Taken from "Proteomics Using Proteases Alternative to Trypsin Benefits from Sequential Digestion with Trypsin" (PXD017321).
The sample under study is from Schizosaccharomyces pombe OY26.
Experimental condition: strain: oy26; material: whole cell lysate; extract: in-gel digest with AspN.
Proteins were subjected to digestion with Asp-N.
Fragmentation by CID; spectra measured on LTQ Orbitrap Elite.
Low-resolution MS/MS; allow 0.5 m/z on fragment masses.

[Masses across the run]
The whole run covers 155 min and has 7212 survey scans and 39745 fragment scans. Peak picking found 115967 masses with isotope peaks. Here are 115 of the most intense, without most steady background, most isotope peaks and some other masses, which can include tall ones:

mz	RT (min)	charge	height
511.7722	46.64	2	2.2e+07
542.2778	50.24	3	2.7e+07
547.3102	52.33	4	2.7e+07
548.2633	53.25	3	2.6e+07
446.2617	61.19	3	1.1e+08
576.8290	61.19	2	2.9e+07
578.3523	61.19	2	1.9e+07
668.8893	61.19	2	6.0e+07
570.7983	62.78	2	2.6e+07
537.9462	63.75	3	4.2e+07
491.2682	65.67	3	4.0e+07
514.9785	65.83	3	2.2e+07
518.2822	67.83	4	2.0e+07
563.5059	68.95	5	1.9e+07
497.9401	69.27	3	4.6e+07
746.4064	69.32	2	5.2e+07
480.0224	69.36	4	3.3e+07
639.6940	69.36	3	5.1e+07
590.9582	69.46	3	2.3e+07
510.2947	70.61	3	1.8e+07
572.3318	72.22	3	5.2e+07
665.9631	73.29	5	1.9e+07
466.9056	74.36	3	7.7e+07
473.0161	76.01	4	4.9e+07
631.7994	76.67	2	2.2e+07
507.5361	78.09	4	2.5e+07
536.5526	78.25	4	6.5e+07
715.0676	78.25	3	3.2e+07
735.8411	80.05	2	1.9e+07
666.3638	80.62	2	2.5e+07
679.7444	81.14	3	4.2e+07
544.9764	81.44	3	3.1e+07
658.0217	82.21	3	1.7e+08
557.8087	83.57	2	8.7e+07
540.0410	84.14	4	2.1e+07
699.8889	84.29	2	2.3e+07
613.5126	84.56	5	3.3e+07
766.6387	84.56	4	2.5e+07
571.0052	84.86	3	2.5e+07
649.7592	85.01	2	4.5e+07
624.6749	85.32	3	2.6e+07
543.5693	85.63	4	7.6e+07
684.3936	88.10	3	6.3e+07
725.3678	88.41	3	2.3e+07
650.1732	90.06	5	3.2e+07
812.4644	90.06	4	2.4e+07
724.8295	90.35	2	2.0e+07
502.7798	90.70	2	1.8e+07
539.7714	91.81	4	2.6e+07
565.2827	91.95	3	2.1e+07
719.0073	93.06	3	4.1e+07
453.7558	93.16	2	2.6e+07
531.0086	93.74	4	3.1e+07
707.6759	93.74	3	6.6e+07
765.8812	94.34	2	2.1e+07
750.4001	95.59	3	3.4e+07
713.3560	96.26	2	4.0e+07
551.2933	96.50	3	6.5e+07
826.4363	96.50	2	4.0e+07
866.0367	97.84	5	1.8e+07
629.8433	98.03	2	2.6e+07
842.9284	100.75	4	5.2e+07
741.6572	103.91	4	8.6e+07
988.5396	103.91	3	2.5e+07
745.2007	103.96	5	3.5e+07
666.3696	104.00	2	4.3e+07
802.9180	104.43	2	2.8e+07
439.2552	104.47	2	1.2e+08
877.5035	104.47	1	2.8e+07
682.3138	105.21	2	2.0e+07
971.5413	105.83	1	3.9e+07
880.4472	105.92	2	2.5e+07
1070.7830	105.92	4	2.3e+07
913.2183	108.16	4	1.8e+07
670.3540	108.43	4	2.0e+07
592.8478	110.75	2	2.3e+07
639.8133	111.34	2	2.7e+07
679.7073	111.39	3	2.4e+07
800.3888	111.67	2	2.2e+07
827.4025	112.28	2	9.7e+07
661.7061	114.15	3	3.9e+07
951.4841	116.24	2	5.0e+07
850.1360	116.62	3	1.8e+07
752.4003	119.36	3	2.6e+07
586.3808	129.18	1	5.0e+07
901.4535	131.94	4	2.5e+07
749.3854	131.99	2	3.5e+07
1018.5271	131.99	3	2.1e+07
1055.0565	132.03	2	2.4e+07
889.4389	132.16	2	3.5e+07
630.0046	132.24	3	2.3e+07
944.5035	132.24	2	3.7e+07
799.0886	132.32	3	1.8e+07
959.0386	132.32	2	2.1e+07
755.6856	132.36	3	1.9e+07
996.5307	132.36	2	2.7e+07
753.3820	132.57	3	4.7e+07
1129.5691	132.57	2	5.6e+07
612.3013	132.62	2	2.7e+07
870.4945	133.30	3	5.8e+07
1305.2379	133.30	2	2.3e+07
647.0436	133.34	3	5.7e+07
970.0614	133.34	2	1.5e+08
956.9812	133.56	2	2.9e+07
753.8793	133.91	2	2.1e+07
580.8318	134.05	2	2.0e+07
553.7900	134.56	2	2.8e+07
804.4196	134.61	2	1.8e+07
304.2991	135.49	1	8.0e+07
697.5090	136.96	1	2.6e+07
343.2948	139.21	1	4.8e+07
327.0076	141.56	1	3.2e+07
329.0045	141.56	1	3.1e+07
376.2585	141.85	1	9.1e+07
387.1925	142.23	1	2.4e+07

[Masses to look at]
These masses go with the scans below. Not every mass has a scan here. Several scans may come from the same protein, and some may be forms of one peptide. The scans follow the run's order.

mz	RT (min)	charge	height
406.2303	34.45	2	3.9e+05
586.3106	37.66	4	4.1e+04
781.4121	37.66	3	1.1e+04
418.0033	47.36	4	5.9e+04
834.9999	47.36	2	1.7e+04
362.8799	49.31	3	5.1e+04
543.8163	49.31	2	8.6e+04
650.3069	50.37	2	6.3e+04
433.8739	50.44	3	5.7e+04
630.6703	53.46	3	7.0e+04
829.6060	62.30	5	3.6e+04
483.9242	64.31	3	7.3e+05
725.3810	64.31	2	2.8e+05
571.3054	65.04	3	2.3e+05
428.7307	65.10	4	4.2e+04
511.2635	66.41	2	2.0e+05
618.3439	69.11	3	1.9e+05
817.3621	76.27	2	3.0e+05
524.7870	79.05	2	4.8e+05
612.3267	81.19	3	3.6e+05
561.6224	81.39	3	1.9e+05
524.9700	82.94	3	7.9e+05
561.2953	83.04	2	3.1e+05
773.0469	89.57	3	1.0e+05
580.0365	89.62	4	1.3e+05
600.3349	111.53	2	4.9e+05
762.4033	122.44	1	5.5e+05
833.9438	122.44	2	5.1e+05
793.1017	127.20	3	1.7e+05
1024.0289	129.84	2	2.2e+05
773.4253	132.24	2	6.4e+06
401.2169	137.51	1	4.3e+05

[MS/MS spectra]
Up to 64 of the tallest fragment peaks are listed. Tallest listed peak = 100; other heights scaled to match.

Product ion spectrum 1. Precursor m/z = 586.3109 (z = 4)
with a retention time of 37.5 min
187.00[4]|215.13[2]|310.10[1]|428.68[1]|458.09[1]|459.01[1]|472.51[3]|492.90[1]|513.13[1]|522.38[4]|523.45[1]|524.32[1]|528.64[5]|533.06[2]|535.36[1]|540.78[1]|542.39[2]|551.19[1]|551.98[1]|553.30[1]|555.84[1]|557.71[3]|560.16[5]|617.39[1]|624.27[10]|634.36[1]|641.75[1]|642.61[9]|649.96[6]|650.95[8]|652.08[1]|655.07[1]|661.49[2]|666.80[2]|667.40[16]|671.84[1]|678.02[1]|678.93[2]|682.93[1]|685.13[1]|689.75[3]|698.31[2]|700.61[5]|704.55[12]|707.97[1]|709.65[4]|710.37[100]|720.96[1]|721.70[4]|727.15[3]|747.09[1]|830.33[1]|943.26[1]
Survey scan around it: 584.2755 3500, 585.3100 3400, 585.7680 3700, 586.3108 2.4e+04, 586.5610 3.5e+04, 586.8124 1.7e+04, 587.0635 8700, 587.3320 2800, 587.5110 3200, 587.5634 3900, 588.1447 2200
Suggested sequence: DVEESRNLVQEPKHRSKKY [firm]
Protein: Meiotically up-regulated gene 35 protein (mug35, O94435)
Annotated peaks: 710.37 -> y17+++, 667.40 -> y16+++, 624.27 -> y15+++, 650.95 -> y10++, 700.61 -> y11++, 560.16 -> b5, 187.00 -> a2, 689.75 -> b12-H2O++, 472.51 -> b8++, 698.31 -> b6-H2O

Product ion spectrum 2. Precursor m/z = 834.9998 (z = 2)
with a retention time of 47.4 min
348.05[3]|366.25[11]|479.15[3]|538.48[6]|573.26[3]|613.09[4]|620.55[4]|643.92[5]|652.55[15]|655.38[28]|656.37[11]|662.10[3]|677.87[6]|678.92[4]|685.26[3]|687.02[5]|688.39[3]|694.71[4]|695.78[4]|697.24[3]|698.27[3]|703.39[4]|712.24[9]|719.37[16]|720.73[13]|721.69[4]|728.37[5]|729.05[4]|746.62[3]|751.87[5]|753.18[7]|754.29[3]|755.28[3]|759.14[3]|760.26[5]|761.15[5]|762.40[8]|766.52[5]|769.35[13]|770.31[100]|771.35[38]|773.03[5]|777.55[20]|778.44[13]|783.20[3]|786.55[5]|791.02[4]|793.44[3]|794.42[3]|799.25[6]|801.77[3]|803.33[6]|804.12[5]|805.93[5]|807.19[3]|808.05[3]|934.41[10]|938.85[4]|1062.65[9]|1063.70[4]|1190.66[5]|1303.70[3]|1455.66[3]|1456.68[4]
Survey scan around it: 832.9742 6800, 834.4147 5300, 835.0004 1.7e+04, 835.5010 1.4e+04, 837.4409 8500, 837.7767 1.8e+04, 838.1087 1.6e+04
Suggested sequence: DIHLKKRGLNKSFI [firm]
Protein: Nucleoporin nup61 (nup61, Q9USL4)
Annotated peaks: 777.55 -> y13++, 652.55 -> y11++ or b11++, 366.25 -> y3 or b3, 934.41 -> y8, 712.24 -> y12-H2O++, 1062.65 -> y9, 1190.66 -> y10, 1063.70 -> y9 isotope, 703.39 -> y6-H2O, 479.15 -> b4

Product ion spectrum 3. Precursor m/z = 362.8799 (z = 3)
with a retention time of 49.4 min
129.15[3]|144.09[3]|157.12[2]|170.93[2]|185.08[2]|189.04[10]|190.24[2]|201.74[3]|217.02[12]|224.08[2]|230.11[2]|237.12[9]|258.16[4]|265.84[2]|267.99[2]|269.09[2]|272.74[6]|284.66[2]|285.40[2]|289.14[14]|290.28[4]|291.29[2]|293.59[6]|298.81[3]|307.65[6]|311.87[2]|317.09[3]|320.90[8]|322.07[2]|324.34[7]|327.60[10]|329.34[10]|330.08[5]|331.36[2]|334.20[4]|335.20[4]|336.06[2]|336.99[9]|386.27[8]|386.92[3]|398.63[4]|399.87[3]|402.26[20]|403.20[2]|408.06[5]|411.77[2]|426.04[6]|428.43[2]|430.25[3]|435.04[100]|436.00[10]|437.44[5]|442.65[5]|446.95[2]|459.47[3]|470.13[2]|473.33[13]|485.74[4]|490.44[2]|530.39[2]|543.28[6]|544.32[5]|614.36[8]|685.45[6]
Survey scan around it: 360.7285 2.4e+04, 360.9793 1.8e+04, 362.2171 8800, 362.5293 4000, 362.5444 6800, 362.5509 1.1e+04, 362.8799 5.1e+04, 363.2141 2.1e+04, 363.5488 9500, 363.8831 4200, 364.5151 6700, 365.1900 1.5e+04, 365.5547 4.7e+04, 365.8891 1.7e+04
Suggested sequence: DSKVIAAINR [firm]
Protein: Probable electron transfer flavoprotein subunit alpha, mitochondrial (SPAC27D7.06, P78790)
Annotated peaks: 402.26 -> y3, 289.14 -> y2, 473.33 -> y4, 329.34 -> y6++, 237.12 -> y4++, 614.36 -> b6, 320.90 -> y6-NH3++, 307.65 -> b6++, 543.28 -> b5, 685.45 -> b7, 430.25 -> b4, 403.20 -> y3 isotope

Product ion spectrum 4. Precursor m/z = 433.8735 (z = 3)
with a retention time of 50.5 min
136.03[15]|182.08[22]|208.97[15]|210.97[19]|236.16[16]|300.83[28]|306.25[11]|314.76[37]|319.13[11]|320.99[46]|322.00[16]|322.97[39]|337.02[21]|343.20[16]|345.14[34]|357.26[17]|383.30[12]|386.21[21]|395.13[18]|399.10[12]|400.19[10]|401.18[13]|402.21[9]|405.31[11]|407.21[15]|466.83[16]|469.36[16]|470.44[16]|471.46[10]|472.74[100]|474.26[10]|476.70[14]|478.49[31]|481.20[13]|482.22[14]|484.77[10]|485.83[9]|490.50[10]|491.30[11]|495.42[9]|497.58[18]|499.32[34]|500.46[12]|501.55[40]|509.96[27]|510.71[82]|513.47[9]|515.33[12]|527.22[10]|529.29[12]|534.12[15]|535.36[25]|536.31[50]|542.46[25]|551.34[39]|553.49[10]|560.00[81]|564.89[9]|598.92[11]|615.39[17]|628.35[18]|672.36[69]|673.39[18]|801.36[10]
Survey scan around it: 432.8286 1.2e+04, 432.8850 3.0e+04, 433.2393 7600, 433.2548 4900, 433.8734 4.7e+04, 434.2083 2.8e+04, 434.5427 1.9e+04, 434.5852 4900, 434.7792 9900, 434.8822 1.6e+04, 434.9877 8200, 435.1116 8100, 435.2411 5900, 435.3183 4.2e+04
Suggested sequence: DNRLEGNRYY [firm]
Protein: F-actin-capping protein subunit alpha (acp1, Q10434)
Annotated peaks: 560.00 -> b9++, 672.36 -> y5, 314.76 -> b5++, 499.32 -> b4, 345.14 -> y2, 478.49 -> b8++, 182.08 -> y1, 386.21 -> b3, 673.39 -> y5 isotope, 628.35 -> b5, 615.39 -> y4, 343.20 -> b6++, 136.03 -> imm. Y, 401.18 -> y6++, 500.46 -> b4 isotope, 801.36 -> y6

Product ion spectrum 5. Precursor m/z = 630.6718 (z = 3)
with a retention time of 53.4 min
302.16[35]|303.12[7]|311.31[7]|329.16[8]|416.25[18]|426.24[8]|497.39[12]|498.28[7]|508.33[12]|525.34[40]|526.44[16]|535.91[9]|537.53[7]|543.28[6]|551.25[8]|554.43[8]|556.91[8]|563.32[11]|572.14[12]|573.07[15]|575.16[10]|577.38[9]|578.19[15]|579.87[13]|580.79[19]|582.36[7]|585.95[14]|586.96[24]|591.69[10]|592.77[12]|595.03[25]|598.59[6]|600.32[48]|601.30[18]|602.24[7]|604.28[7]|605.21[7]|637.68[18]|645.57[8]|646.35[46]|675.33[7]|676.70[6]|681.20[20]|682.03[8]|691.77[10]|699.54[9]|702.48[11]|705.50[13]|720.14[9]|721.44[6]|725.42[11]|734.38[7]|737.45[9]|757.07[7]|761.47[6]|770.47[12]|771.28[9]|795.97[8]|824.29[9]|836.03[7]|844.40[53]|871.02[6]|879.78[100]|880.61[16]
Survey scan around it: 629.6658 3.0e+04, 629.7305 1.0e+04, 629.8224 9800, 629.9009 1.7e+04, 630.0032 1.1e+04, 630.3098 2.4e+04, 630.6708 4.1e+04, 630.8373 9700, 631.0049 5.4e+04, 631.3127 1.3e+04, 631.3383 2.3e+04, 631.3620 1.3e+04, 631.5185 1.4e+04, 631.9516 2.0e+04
Suggested sequence: DKIQDPKKVTPTSTFAN [good]
Protein: Putative acyl carrier protein, mitochondrial (SPAC4H3.09, Q10217)
Annotated peaks: 879.78 -> b16++, 844.40 -> b15++, 600.32 -> b5, 646.35 -> y12++, 601.30 -> b5 isotope, 770.47 -> b14++, 577.38 -> b10++, 737.45 -> y7, 720.14 -> b13++, 824.29 -> y15++, 329.16 -> a3, 582.36 -> b5-H2O

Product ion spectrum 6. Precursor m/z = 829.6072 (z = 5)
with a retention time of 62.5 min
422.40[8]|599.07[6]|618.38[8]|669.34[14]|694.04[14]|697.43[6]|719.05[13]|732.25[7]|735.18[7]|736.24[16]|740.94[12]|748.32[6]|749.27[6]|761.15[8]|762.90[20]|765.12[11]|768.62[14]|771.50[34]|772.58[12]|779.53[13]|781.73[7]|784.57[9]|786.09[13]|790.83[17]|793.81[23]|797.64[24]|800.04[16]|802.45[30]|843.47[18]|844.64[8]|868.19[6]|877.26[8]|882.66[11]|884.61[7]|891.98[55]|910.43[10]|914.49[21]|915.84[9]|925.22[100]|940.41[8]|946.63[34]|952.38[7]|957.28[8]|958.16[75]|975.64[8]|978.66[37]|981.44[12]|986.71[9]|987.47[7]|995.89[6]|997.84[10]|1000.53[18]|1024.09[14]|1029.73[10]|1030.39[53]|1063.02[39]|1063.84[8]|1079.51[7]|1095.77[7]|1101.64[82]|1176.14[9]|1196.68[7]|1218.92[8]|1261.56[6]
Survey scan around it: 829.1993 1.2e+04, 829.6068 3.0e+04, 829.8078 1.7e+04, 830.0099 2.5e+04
Suggested sequence: DEYRQHFSSIEKKPAEEQPTSNAVVSEVNPQQQKSQ selected as M+1 [good]
Protein: Nucleoporin nup61 (nup61, Q9USL4)
Annotated peaks: 925.22 -> b24+++, 958.16 -> b25+++, 891.98 -> b23+++, 1063.02 -> b28+++, 771.50 -> y14++, 843.47 -> y7, 1176.14 -> b31+++, 1218.92 -> b32+++, 422.40 -> y7++, 940.41 -> y8-NH3, 844.64 -> y7 isotope, 957.28 -> y8, 618.38 -> y5, 761.15 -> b12++

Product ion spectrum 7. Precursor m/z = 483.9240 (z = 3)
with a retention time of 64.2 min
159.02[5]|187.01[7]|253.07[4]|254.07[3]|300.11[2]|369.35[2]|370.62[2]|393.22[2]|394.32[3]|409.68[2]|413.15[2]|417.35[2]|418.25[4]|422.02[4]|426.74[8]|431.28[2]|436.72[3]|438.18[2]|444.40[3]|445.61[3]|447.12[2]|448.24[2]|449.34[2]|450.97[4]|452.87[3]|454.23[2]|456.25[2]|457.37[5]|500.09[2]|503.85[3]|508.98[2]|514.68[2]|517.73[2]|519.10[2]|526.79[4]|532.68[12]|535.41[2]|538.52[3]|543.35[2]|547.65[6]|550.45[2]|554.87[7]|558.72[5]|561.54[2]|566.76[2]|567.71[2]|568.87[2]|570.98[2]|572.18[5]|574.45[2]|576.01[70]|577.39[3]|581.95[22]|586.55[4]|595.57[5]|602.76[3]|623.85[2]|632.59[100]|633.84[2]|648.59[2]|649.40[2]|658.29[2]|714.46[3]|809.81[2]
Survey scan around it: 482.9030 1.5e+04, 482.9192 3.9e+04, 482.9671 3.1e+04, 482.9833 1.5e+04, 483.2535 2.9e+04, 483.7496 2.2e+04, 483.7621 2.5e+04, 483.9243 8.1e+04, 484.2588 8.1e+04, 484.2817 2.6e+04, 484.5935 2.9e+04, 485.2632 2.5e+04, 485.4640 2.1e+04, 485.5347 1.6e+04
Suggested sequence: DAISYITKNPEAK [firm]
Protein: Putative acyl carrier protein, mitochondrial (SPAC4H3.09, Q10217)
Annotated peaks: 632.59 -> y11++, 576.01 -> y10++, 532.68 -> y9++, 450.97 -> y8++, 444.40 -> y4, 394.32 -> y7++

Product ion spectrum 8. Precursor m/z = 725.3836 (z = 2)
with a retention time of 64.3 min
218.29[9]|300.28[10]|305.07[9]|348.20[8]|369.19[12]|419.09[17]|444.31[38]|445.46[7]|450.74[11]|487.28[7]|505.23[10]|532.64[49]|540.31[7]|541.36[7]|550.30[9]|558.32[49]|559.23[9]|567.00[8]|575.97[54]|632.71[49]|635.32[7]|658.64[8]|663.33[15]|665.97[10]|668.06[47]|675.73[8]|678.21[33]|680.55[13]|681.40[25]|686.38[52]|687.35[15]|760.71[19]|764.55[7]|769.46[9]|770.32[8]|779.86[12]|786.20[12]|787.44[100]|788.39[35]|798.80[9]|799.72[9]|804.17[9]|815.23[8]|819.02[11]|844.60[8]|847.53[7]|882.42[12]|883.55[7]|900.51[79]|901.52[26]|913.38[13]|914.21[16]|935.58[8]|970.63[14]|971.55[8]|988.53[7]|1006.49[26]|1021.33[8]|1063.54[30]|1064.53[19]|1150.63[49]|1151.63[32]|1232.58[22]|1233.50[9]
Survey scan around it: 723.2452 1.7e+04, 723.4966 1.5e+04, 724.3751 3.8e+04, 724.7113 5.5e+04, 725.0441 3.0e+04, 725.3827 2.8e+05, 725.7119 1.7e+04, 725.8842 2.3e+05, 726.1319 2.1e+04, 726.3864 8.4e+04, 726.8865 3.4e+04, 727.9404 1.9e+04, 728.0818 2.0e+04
Same neutral mass as scan 7, in a different charge state and at about the same time. Recurring here: scan 7's y4, y8++, y9++, y10++ and y11++.
Suggested sequence: DAISYITKNPEAK [firm]
Protein: Putative acyl carrier protein, mitochondrial (SPAC4H3.09, Q10217)
Annotated peaks: 787.44 -> y7, 900.51 -> y8, 575.97 -> y10++, 686.38 -> y6, 558.32 -> y5, 532.64 -> y9++, 632.71 -> y11++, 1150.63 -> y10, 668.06 -> y12++, 444.31 -> y4, 788.39 -> y7 isotope, 1151.63 -> y10 isotope, 1063.54 -> y9, 901.52 -> y8 isotope, 1006.49 -> b9, 1232.58 -> b11, 1064.53 -> y9 isotope, 687.35 -> y6 isotope, 663.33 -> b6, 369.19 -> b4-H2O, 450.74 -> y8++, 300.28 -> b3, 218.29 -> y2, 550.30 -> b5, 559.23 -> y5 isotope, 1233.50 -> b11 isotope, 769.46 -> y7-H2O, 988.53 -> b9-H2O, 764.55 -> b7, 540.31 -> y5-H2O, 445.46 -> y4 isotope, 635.32 -> a6

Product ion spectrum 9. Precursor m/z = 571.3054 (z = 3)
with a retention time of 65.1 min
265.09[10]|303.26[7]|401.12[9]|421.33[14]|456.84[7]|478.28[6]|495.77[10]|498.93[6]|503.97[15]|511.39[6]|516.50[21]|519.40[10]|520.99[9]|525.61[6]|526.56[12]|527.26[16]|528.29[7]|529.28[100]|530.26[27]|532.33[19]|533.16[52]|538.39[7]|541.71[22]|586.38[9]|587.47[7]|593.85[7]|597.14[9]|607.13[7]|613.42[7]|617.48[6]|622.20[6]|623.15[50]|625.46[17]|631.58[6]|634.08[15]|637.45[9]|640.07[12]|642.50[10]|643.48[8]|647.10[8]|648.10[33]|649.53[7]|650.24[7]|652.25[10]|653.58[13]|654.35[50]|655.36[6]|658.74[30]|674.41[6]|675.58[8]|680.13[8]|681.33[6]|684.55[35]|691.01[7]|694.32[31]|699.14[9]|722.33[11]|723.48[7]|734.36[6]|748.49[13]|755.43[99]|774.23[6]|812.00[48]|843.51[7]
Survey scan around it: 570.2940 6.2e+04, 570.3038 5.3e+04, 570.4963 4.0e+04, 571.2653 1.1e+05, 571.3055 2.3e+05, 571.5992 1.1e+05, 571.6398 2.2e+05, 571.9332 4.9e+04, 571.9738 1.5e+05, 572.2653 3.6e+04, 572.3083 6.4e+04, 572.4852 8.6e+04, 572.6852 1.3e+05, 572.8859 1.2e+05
Suggested sequence: DTKTYLFGGSIPERK [firm]
Protein: Hydrolase C26A3.11 (SPAC26A3.11, Q10166)
Annotated peaks: 529.28 -> y4, 533.16 -> y14+++, 684.55 -> y12++, 530.26 -> y4 isotope, 634.08 -> y11++, 748.49 -> y13++, 722.33 -> b6, 495.77 -> y9++, 642.50 -> y5, 843.51 -> y8, 303.26 -> y2, 511.39 -> y4-H2O

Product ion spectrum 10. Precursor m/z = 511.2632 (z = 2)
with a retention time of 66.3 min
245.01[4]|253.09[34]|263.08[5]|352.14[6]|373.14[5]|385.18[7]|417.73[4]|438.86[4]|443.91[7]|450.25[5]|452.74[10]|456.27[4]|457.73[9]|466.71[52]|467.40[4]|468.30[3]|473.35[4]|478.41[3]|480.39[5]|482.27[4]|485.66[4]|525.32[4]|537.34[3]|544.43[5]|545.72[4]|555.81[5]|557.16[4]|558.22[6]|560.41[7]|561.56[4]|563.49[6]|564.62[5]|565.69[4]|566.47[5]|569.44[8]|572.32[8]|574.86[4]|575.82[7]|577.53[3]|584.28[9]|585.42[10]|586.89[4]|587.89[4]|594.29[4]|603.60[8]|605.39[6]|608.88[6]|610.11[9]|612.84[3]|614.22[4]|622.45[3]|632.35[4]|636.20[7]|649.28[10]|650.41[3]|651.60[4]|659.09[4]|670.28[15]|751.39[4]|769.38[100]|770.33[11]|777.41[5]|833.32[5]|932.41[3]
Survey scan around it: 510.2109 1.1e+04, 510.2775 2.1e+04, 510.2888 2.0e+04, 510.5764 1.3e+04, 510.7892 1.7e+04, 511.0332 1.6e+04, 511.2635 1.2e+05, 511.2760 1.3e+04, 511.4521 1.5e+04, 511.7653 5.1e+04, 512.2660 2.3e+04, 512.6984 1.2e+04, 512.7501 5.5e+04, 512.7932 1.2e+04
Suggested sequence: DEKPSIVYA [firm]
Protein: Hydrolase C26A3.11 (SPAC26A3.11, Q10166)
Annotated peaks: 769.38 -> b7, 466.71 -> b8++, 253.09 -> y2, 670.28 -> b6, 770.33 -> b7 isotope, 649.28 -> y6, 457.73 -> b8-H2O++, 352.14 -> y3, 777.41 -> y7, 373.14 -> b3, 245.01 -> b2, 557.16 -> b5, 751.39 -> b7-H2O, 932.41 -> b8, 650.41 -> y6 isotope

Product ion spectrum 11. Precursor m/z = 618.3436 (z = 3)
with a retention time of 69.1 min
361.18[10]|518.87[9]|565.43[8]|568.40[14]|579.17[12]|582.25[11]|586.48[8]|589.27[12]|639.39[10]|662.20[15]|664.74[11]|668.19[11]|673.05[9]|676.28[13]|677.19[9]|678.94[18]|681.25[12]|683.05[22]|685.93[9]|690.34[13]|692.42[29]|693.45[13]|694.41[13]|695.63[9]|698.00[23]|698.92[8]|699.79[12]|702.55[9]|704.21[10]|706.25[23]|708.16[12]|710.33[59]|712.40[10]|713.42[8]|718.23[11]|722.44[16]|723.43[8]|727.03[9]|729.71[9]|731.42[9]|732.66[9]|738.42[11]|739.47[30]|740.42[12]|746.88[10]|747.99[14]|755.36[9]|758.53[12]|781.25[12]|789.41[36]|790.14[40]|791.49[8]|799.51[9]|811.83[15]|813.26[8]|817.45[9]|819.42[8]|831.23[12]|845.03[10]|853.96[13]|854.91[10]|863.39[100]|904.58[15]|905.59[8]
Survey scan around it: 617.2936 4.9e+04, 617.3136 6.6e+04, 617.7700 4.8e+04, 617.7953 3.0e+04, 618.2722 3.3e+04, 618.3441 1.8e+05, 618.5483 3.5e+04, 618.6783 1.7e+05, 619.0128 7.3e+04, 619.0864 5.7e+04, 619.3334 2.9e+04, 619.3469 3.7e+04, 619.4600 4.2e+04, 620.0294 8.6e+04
Suggested sequence: KFTFTNPLSSKKLPASS [firm]
Protein: Nucleoporin nup61 (nup61, Q9USL4)
Annotated peaks: 863.39 -> y16++, 789.41 -> y15++, 739.47 -> b6, 904.58 -> y9, 690.34 -> b12++, 831.23 -> b15++, 740.42 -> b6 isotope, 361.18 -> y4, 518.87 -> b9++, 817.45 -> y8, 905.59 -> y9 isotope

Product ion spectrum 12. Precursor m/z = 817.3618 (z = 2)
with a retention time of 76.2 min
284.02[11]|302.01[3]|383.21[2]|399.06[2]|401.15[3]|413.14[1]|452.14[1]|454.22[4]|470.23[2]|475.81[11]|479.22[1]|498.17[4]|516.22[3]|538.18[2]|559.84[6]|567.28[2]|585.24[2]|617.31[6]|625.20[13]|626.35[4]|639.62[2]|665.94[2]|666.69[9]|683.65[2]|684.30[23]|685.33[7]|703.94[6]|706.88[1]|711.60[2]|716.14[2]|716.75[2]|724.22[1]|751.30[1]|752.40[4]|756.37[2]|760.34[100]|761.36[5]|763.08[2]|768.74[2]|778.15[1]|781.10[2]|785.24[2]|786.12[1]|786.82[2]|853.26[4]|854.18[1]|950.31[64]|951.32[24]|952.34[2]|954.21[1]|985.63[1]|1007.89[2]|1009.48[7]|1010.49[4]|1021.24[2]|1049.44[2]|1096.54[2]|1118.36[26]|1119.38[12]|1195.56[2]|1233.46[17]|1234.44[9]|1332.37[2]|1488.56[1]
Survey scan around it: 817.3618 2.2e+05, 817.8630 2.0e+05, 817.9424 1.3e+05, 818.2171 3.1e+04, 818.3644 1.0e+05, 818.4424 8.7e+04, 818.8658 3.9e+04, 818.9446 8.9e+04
Suggested sequence: DSVVDPAPPMPDHEQ [firm]
Protein: Deoxyhypusine hydroxylase (lia1, Q9P6K9)
Annotated peaks: 760.34 -> y14++, 950.31 -> y8, 1118.36 -> y10, 951.32 -> y8 isotope, 684.30 -> b7, 1233.46 -> y11, 625.20 -> y5, 1119.38 -> y10 isotope, 475.81 -> y8++, 284.02 -> b3-H2O, 1234.44 -> y11 isotope, 666.69 -> y12++, 685.33 -> b7 isotope, 1009.48 -> b10, 559.84 -> y10++, 617.31 -> y11++, 853.26 -> y7, 1010.49 -> b10 isotope, 498.17 -> b5-H2O, 626.35 -> y5 isotope, 401.15 -> b4, 302.01 -> b3, 516.22 -> b5, 716.75 -> y13++, 413.14 -> y3, 854.18 -> y7 isotope

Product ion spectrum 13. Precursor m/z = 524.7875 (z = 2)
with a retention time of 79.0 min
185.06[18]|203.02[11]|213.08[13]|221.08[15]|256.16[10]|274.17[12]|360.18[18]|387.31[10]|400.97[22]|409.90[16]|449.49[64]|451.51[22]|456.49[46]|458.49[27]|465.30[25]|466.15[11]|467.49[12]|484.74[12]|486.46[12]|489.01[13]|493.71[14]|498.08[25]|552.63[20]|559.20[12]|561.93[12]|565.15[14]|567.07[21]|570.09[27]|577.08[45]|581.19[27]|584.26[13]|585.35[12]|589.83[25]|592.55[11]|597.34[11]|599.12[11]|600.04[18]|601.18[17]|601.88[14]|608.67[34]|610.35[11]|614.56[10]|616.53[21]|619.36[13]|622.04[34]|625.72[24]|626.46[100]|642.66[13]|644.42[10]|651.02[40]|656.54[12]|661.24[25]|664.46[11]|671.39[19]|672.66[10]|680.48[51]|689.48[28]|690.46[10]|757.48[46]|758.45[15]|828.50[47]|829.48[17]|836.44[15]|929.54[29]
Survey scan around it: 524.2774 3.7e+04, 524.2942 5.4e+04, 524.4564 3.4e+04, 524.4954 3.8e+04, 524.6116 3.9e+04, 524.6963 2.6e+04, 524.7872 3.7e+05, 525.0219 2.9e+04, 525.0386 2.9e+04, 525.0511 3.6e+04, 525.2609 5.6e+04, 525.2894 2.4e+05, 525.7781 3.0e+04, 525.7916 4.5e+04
Suggested sequence: DPFGKVIATT [firm]
Protein: Hydrolase C26A3.11 (SPAC26A3.11, Q10166)
Annotated peaks: 626.46 -> b6-H2O, 828.50 -> b8, 757.48 -> b7, 929.54 -> b9, 689.48 -> y7, 185.06 -> a2, 360.18 -> b3, 829.48 -> b8 isotope, 758.45 -> b7 isotope, 836.44 -> y8, 221.08 -> y2, 213.08 -> b2, 467.49 -> y9++, 274.17 -> y3-H2O, 644.42 -> b6, 387.31 -> y4-H2O, 690.46 -> y7 isotope

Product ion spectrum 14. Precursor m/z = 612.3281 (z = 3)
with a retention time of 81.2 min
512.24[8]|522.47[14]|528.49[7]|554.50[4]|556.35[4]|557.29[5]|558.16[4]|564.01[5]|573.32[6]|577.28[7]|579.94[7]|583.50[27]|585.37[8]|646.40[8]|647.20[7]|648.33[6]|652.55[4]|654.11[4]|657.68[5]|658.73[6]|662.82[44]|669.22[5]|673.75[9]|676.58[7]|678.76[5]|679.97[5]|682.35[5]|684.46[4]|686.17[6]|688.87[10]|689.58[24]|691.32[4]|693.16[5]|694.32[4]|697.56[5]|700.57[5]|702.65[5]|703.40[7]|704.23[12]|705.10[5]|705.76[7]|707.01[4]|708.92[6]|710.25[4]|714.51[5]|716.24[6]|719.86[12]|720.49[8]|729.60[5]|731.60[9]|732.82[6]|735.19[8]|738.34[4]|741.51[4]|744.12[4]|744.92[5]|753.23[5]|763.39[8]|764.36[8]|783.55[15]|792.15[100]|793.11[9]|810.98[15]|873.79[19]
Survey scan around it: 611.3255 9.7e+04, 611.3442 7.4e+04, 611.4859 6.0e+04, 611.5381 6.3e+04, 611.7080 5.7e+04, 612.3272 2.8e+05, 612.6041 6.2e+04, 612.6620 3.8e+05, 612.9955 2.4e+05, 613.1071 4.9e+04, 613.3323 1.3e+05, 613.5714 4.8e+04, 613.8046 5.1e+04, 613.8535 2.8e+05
Suggested sequence: DKLGAAIGATRVAVDSGYA [good]
Protein: Probable electron transfer flavoprotein subunit alpha, mitochondrial (SPAC27D7.06, P78790)
Annotated peaks: 792.15 -> b17++, 662.82 -> b14++, 873.79 -> b18++, 719.86 -> b15++, 512.24 -> y5, 682.35 -> y7, 556.35 -> b6

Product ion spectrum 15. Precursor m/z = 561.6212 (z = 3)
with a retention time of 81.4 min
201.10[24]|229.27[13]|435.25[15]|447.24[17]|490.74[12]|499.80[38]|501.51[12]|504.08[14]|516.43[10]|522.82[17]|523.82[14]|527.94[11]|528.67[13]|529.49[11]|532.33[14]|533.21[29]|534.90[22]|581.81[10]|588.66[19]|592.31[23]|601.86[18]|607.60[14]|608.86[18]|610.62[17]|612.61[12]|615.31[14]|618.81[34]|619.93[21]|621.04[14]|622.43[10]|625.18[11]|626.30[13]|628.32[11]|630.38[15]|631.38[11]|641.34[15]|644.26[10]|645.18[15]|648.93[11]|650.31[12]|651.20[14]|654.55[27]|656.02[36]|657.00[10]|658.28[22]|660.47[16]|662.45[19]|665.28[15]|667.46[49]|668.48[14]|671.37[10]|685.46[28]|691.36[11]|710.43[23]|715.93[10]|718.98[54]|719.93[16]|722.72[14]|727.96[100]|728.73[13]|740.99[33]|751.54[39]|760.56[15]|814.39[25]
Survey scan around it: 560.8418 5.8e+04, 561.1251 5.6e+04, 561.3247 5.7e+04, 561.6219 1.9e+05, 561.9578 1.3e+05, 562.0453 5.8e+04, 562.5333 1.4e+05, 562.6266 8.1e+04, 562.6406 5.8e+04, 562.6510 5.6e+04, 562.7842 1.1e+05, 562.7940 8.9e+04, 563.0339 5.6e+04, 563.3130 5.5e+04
Suggested sequence: DIIKSQPSFWKGNY [firm]
Protein: Protein phosphatase 2C homolog 2 (ptc2, Q09172)
Annotated peaks: 727.96 -> y12++, 667.46 -> y5, 751.54 -> b13++, 499.80 -> y8++, 685.46 -> b6, 814.39 -> y6, 201.10 -> a2, 601.86 -> b10++, 435.25 -> b8++, 607.60 -> y10++, 668.48 -> y5 isotope, 229.27 -> b2, 671.37 -> y11++

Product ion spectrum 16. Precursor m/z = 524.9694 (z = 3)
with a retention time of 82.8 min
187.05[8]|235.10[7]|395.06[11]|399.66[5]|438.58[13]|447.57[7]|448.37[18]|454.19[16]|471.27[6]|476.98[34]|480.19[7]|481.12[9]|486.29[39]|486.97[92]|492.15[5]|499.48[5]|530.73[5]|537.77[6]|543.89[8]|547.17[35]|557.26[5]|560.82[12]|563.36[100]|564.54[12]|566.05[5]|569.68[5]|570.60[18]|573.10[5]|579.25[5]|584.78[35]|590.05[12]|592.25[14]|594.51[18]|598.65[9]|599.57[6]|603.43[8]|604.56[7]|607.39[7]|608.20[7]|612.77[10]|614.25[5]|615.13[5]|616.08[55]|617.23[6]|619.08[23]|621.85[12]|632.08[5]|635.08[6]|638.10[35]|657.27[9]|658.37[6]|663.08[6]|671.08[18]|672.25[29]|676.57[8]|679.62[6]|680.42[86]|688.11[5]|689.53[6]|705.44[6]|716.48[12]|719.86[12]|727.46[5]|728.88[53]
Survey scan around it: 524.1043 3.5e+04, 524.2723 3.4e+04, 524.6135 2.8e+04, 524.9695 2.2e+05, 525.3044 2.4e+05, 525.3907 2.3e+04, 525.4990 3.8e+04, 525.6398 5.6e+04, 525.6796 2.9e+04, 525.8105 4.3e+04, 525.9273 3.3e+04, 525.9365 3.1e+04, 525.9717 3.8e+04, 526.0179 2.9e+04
Suggested sequence: DVKSEVAKLRSEIV [firm]
Protein: Deoxyhypusine hydroxylase (lia1, Q9P6K9)
Annotated peaks: 486.97 -> y13+++, 616.08 -> y11++, 728.88 -> b13++, 476.98 -> b9-H2O++, 672.25 -> b12++, 716.48 -> y6, 603.43 -> y5

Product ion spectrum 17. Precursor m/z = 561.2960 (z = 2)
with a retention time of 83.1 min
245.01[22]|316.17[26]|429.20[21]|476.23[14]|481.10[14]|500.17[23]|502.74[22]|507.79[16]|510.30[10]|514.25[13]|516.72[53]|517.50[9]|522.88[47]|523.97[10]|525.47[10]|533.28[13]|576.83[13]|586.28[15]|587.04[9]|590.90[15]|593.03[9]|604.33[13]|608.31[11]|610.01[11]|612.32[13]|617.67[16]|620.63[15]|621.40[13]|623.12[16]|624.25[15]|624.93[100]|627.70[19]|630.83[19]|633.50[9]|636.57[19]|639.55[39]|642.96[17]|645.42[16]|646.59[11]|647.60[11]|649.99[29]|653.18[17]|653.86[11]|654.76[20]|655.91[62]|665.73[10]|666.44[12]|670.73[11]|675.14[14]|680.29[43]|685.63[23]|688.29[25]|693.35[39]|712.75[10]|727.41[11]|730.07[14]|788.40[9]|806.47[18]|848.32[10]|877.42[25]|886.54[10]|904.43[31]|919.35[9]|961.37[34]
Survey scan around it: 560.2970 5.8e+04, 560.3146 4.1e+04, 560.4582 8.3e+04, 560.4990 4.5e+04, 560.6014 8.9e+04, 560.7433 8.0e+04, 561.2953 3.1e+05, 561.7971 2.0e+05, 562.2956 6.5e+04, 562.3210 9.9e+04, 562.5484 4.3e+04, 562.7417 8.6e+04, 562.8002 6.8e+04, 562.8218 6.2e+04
Suggested sequence: DEALKSGFLAA [firm]
Protein: Protein phosphatase 2C homolog 2 (ptc2, Q09172)
Annotated peaks: 516.72 -> b10++, 693.35 -> y7, 961.37 -> b9, 316.17 -> b3, 877.42 -> y9, 245.01 -> b2, 429.20 -> b4, 806.47 -> y8, 848.32 -> b8, 788.40 -> y8-H2O

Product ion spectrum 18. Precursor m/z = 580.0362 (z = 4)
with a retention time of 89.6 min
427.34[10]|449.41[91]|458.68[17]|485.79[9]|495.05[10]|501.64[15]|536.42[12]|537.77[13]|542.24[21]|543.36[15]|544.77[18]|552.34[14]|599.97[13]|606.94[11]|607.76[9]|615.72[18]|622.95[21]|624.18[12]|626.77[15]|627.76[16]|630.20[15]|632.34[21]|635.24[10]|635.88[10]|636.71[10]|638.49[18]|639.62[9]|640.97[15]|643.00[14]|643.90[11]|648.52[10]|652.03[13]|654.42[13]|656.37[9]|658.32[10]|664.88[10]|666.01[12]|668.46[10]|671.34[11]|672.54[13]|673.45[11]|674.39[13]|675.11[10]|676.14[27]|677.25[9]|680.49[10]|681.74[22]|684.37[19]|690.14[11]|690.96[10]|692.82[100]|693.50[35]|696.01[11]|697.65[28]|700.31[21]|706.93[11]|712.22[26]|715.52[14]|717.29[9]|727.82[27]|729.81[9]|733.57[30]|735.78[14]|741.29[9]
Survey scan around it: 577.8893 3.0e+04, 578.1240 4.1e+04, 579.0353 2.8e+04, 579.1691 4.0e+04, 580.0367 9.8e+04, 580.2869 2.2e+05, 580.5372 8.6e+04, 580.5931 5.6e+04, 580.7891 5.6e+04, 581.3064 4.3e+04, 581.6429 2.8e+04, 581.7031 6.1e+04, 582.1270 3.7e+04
Suggested sequence: DYHSWGHSTVVDPFGKVIATT [good]
Protein: Hydrolase C26A3.11 (SPAC26A3.11, Q10166)
Annotated peaks: 692.82 -> b12++, 632.34 -> y6

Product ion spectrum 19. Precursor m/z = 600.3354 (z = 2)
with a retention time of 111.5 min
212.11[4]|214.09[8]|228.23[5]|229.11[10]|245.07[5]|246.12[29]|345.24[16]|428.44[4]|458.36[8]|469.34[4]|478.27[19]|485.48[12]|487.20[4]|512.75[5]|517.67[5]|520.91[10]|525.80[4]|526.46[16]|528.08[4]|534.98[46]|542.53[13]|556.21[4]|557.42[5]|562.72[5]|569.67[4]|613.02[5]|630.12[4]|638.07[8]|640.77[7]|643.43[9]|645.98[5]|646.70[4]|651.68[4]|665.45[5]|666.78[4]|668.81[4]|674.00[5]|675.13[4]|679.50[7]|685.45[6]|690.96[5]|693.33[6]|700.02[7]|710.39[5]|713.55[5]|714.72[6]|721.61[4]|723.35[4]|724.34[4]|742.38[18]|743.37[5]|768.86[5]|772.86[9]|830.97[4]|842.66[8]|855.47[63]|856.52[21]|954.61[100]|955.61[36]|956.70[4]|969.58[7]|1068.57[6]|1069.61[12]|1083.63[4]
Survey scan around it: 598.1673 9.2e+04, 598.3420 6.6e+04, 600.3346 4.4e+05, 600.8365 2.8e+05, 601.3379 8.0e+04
Suggested sequence: DELERVLVNL [firm]
Protein: Deoxyhypusine hydroxylase (lia1, Q9P6K9)
Annotated peaks: 954.61 -> b8, 855.47 -> b7, 534.98 -> b9++, 955.61 -> y8, 246.12 -> y2, 856.52 -> b7 isotope, 478.27 -> y8++ or b8++, 742.38 -> b6, 345.24 -> y3, 229.11 -> y2-NH3, 643.43 -> b5, 458.36 -> y4, 842.66 -> y7, 1068.57 -> b9, 228.23 -> y2-H2O, 713.55 -> y6, 245.07 -> b2, 557.42 -> y5, 743.37 -> b6 isotope, 956.70 -> y8 isotope, 487.20 -> b4

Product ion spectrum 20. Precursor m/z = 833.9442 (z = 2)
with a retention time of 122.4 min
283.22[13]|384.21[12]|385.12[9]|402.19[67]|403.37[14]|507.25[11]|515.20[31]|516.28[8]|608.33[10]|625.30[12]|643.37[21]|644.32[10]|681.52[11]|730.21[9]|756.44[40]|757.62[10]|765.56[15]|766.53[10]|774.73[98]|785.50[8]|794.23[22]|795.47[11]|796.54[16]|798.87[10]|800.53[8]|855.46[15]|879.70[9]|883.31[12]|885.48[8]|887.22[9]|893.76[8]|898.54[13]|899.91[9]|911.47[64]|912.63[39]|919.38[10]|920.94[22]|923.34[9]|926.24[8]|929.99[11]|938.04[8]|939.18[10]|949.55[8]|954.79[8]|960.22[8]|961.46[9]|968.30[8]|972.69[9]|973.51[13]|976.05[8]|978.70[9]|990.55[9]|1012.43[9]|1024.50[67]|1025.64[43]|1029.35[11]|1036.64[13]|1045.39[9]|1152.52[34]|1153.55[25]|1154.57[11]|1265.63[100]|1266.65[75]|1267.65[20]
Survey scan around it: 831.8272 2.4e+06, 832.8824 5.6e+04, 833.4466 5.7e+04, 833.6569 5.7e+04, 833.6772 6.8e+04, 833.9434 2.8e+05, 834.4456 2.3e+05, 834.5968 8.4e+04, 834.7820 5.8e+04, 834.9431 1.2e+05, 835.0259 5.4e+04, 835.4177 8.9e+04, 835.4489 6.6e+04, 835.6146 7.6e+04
Suggested sequence: DDGPKWLVIQLPNAT [firm]
Protein: Antisense-enhancing sequence 1 (aes1, Q8NIL3)
Annotated peaks: 1265.63 -> b11, 774.73 -> b14++, 1266.65 -> b11 isotope, 1024.50 -> b9, 402.19 -> y4, 911.47 -> b8, 1025.64 -> b9 isotope, 756.44 -> y7, 912.63 -> b8 isotope, 1152.52 -> b10, 515.20 -> y5, 1153.55 -> b10 isotope, 643.37 -> y6, 855.46 -> y8, 403.37 -> y4 isotope, 625.30 -> y6-H2O, 384.21 -> y4-H2O, 757.62 -> y7 isotope, 644.32 -> y6 isotope, 516.28 -> y5 isotope

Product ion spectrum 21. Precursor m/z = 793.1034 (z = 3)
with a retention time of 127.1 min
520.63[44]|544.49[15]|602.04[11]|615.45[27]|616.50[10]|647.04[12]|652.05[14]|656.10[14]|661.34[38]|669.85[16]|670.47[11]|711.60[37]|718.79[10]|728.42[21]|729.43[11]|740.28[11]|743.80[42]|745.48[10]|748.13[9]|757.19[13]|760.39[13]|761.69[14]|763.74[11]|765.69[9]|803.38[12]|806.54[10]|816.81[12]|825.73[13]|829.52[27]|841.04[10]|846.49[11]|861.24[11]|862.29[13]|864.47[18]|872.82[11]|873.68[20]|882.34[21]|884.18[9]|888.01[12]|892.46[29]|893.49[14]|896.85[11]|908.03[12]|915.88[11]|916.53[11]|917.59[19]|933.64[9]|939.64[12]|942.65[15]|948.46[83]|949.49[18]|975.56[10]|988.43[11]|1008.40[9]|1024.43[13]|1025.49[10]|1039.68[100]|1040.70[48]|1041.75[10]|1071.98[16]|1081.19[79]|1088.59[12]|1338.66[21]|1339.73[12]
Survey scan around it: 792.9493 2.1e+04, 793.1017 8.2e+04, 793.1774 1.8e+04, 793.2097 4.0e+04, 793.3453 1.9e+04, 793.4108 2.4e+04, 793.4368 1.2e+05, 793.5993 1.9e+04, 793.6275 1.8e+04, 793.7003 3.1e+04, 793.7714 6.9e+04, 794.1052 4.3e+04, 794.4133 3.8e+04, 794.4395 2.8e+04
Suggested sequence: DRLWSSFPVSYPLTLANVLAK [firm]
Protein: Cell wall integrity protein scw1 (scw1, O74452)
Annotated peaks: 1039.68 -> y10, 1040.70 -> y10 isotope, 520.63 -> y10++, 743.80 -> y14++, 892.46 -> b7, 615.45 -> y6, 829.52 -> y8, 1338.66 -> b11, 728.42 -> y7, 917.59 -> b16++, 864.47 -> a7, 669.85 -> b11++, 544.49 -> y5, 942.65 -> y9, 893.49 -> b7 isotope, 825.73 -> b14++, 1088.59 -> b9, 1339.73 -> b11 isotope, 602.04 -> y11++, 729.43 -> y7 isotope, 616.50 -> y6 isotope, 745.48 -> b6

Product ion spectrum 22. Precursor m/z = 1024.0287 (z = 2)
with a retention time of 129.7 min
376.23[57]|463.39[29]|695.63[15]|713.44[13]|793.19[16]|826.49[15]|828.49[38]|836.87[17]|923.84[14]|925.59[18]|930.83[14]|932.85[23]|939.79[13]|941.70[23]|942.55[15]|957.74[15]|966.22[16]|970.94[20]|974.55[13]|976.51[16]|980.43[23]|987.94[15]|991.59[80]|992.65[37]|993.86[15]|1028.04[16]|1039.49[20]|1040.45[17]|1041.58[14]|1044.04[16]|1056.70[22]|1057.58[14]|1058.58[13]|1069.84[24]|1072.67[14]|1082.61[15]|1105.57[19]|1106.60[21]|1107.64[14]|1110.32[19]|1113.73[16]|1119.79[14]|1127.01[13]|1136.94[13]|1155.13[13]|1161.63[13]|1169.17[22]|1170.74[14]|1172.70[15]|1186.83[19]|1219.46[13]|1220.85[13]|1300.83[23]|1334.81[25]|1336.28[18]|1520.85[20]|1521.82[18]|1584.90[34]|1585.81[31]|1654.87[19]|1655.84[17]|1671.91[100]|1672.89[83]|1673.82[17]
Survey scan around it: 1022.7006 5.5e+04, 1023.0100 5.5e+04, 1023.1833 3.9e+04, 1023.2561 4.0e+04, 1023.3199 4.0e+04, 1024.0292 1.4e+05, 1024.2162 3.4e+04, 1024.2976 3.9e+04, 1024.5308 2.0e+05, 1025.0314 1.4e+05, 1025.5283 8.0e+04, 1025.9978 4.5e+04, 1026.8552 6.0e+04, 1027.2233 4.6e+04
Suggested sequence: DAVIKSVDNNPFGNLSPLF [firm]
Protein: Nucleoporin nup61 (nup61, Q9USL4)
Annotated peaks: 1671.91 -> b16, 1672.89 -> b16 isotope, 991.59 -> y9, 376.23 -> y3, 828.49 -> b8, 992.65 -> y9 isotope, 1584.90 -> b15, 1585.81 -> b15 isotope, 463.39 -> y4, 1334.81 -> y12, 1300.83 -> b12, 941.70 -> b18++, 1056.70 -> b10, 1520.85 -> y14, 1654.87 -> b16-NH3, 1105.57 -> y10, 1521.82 -> y14 isotope, 925.59 -> b9-NH3, 1655.84 -> b16-NH3 isotope, 793.19 -> b15++, 1057.58 -> b10 isotope, 974.55 -> y9-NH3, 713.44 -> b7

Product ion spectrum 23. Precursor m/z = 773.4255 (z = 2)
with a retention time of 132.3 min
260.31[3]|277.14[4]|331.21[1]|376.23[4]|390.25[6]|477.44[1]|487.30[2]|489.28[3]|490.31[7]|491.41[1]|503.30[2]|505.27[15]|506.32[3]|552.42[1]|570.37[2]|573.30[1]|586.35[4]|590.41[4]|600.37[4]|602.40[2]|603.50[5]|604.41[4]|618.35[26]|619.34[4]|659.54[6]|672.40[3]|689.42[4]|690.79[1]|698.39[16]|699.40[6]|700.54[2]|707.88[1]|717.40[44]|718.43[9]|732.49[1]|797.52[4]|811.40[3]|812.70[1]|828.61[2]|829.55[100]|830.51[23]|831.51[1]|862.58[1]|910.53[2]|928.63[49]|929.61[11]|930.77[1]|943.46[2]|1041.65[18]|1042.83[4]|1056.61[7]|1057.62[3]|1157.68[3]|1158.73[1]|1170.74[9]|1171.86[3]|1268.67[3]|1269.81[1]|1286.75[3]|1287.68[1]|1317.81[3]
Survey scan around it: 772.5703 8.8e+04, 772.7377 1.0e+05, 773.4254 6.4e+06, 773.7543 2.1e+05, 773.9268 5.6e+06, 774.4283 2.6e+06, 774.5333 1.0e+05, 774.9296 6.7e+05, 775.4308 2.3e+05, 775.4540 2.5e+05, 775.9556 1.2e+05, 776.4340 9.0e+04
Suggested sequence: DLFEIVPELTEKL [firm]
Protein: Probable electron transfer flavoprotein subunit alpha, mitochondrial (SPAC27D7.06, P78790)
Annotated peaks: 829.55 -> y7, 928.63 -> y8, 717.40 -> b6, 618.35 -> b5, 830.51 -> y7 isotope, 1041.65 -> y9, 505.27 -> b4, 929.61 -> y8 isotope, 718.43 -> b6 isotope, 1170.74 -> y10, 490.31 -> y4, 1056.61 -> b9, 659.54 -> y11++, 603.50 -> y5, 376.23 -> b3, 1042.83 -> y9 isotope, 619.34 -> b5 isotope, 590.41 -> a5, 586.35 -> y5-NH3, 689.42 -> a6, 600.37 -> b5-H2O, 1317.81 -> y11, 1286.75 -> b11, 1171.86 -> y10 isotope, 1268.67 -> b11-H2O, 1157.68 -> b10, 1057.62 -> b9 isotope, 506.32 -> b4 isotope, 260.31 -> y2, 943.46 -> b8, 487.30 -> b4-H2O, 491.41 -> y4 isotope, 1287.68 -> b11 isotope, 1269.81 -> b11-H2O isotope, 1158.73 -> b10 isotope

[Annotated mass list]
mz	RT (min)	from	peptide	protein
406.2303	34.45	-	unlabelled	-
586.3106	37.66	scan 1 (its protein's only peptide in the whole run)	DVEESRNLVQEPKHRSKKY	mug35 (rests on one peptide)
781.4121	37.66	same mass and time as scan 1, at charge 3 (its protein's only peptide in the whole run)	DVEESRNLVQEPKHRSKKY	mug35 (rests on one peptide)
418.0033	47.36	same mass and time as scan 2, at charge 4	DIHLKKRGLNKSFI	nup61
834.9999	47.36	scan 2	DIHLKKRGLNKSFI	nup61
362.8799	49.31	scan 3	DSKVIAAINR	SPAC27D7.06
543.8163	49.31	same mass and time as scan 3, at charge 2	DSKVIAAINR	SPAC27D7.06
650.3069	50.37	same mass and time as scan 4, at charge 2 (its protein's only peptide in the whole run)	DNRLEGNRYY	acp1 (rests on one peptide)
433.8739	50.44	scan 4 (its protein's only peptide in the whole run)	DNRLEGNRYY	acp1 (rests on one peptide)
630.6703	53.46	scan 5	DKIQDPKKVTPTSTFAN	SPAC4H3.09
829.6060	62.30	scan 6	DEYRQHFSSIEKKPAEEQPTSNAVVSEVNPQQQKSQ selected as M+1	nup61
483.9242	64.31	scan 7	DAISYITKNPEAK	SPAC4H3.09
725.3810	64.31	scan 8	DAISYITKNPEAK	SPAC4H3.09
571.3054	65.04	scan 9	DTKTYLFGGSIPERK	SPAC26A3.11
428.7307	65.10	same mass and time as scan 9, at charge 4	DTKTYLFGGSIPERK	SPAC26A3.11
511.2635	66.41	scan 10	DEKPSIVYA	SPAC26A3.11
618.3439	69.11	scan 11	KFTFTNPLSSKKLPASS	nup61
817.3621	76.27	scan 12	DSVVDPAPPMPDHEQ	lia1
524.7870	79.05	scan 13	DPFGKVIATT	SPAC26A3.11
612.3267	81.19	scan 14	DKLGAAIGATRVAVDSGYA	SPAC27D7.06
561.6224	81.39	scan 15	DIIKSQPSFWKGNY	ptc2
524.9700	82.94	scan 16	DVKSEVAKLRSEIV	lia1
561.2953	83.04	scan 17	DEALKSGFLAA	ptc2
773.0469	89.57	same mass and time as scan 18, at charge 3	DYHSWGHSTVVDPFGKVIATT	SPAC26A3.11
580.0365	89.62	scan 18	DYHSWGHSTVVDPFGKVIATT	SPAC26A3.11
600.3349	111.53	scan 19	DELERVLVNL	lia1
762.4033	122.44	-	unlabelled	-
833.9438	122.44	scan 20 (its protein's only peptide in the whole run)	DDGPKWLVIQLPNAT	aes1 (rests on one peptide)
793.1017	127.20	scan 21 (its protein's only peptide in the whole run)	DRLWSSFPVSYPLTLANVLAK	scw1 (rests on one peptide)
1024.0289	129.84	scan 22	DAVIKSVDNNPFGNLSPLF	nup61
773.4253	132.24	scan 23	DLFEIVPELTEKL	SPAC27D7.06
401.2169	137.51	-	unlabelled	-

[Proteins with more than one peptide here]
- Scans 2, 6, 11 and 22: 4 peptides of Nucleoporin nup61 (nup61, Q9USL4). These scans cover residues 91-159 and 338-354 of its 549 residues.
- Scans 3, 14 and 23: 3 peptides of Probable electron transfer flavoprotein subunit alpha, mitochondrial (SPAC27D7.06, P78790). These scans cover residues 250-268, 303-312 and 329-341 of its 341 residues.
- Scans 5, 7 and 8: 2 peptides of Putative acyl carrier protein, mitochondrial (SPAC4H3.09, Q10217). These scans cover residues 47-63 and 100-112 of its 112 residues.
- Scans 9, 10, 13 and 18: 4 peptides of Hydrolase C26A3.11 (SPAC26A3.11, Q10166). These scans cover residues 117-131 and 257-286 of its 322 residues.
- Scans 12, 16 and 19: 3 peptides of Deoxyhypusine hydroxylase (lia1, Q9P6K9). These scans cover residues 12-21 and 158-186 of its 318 residues.
- Scans 15 and 17: 2 peptides of Protein phosphatase 2C homolog 2 (ptc2, Q09172). These scans cover residues 80-104 of its 370 residues.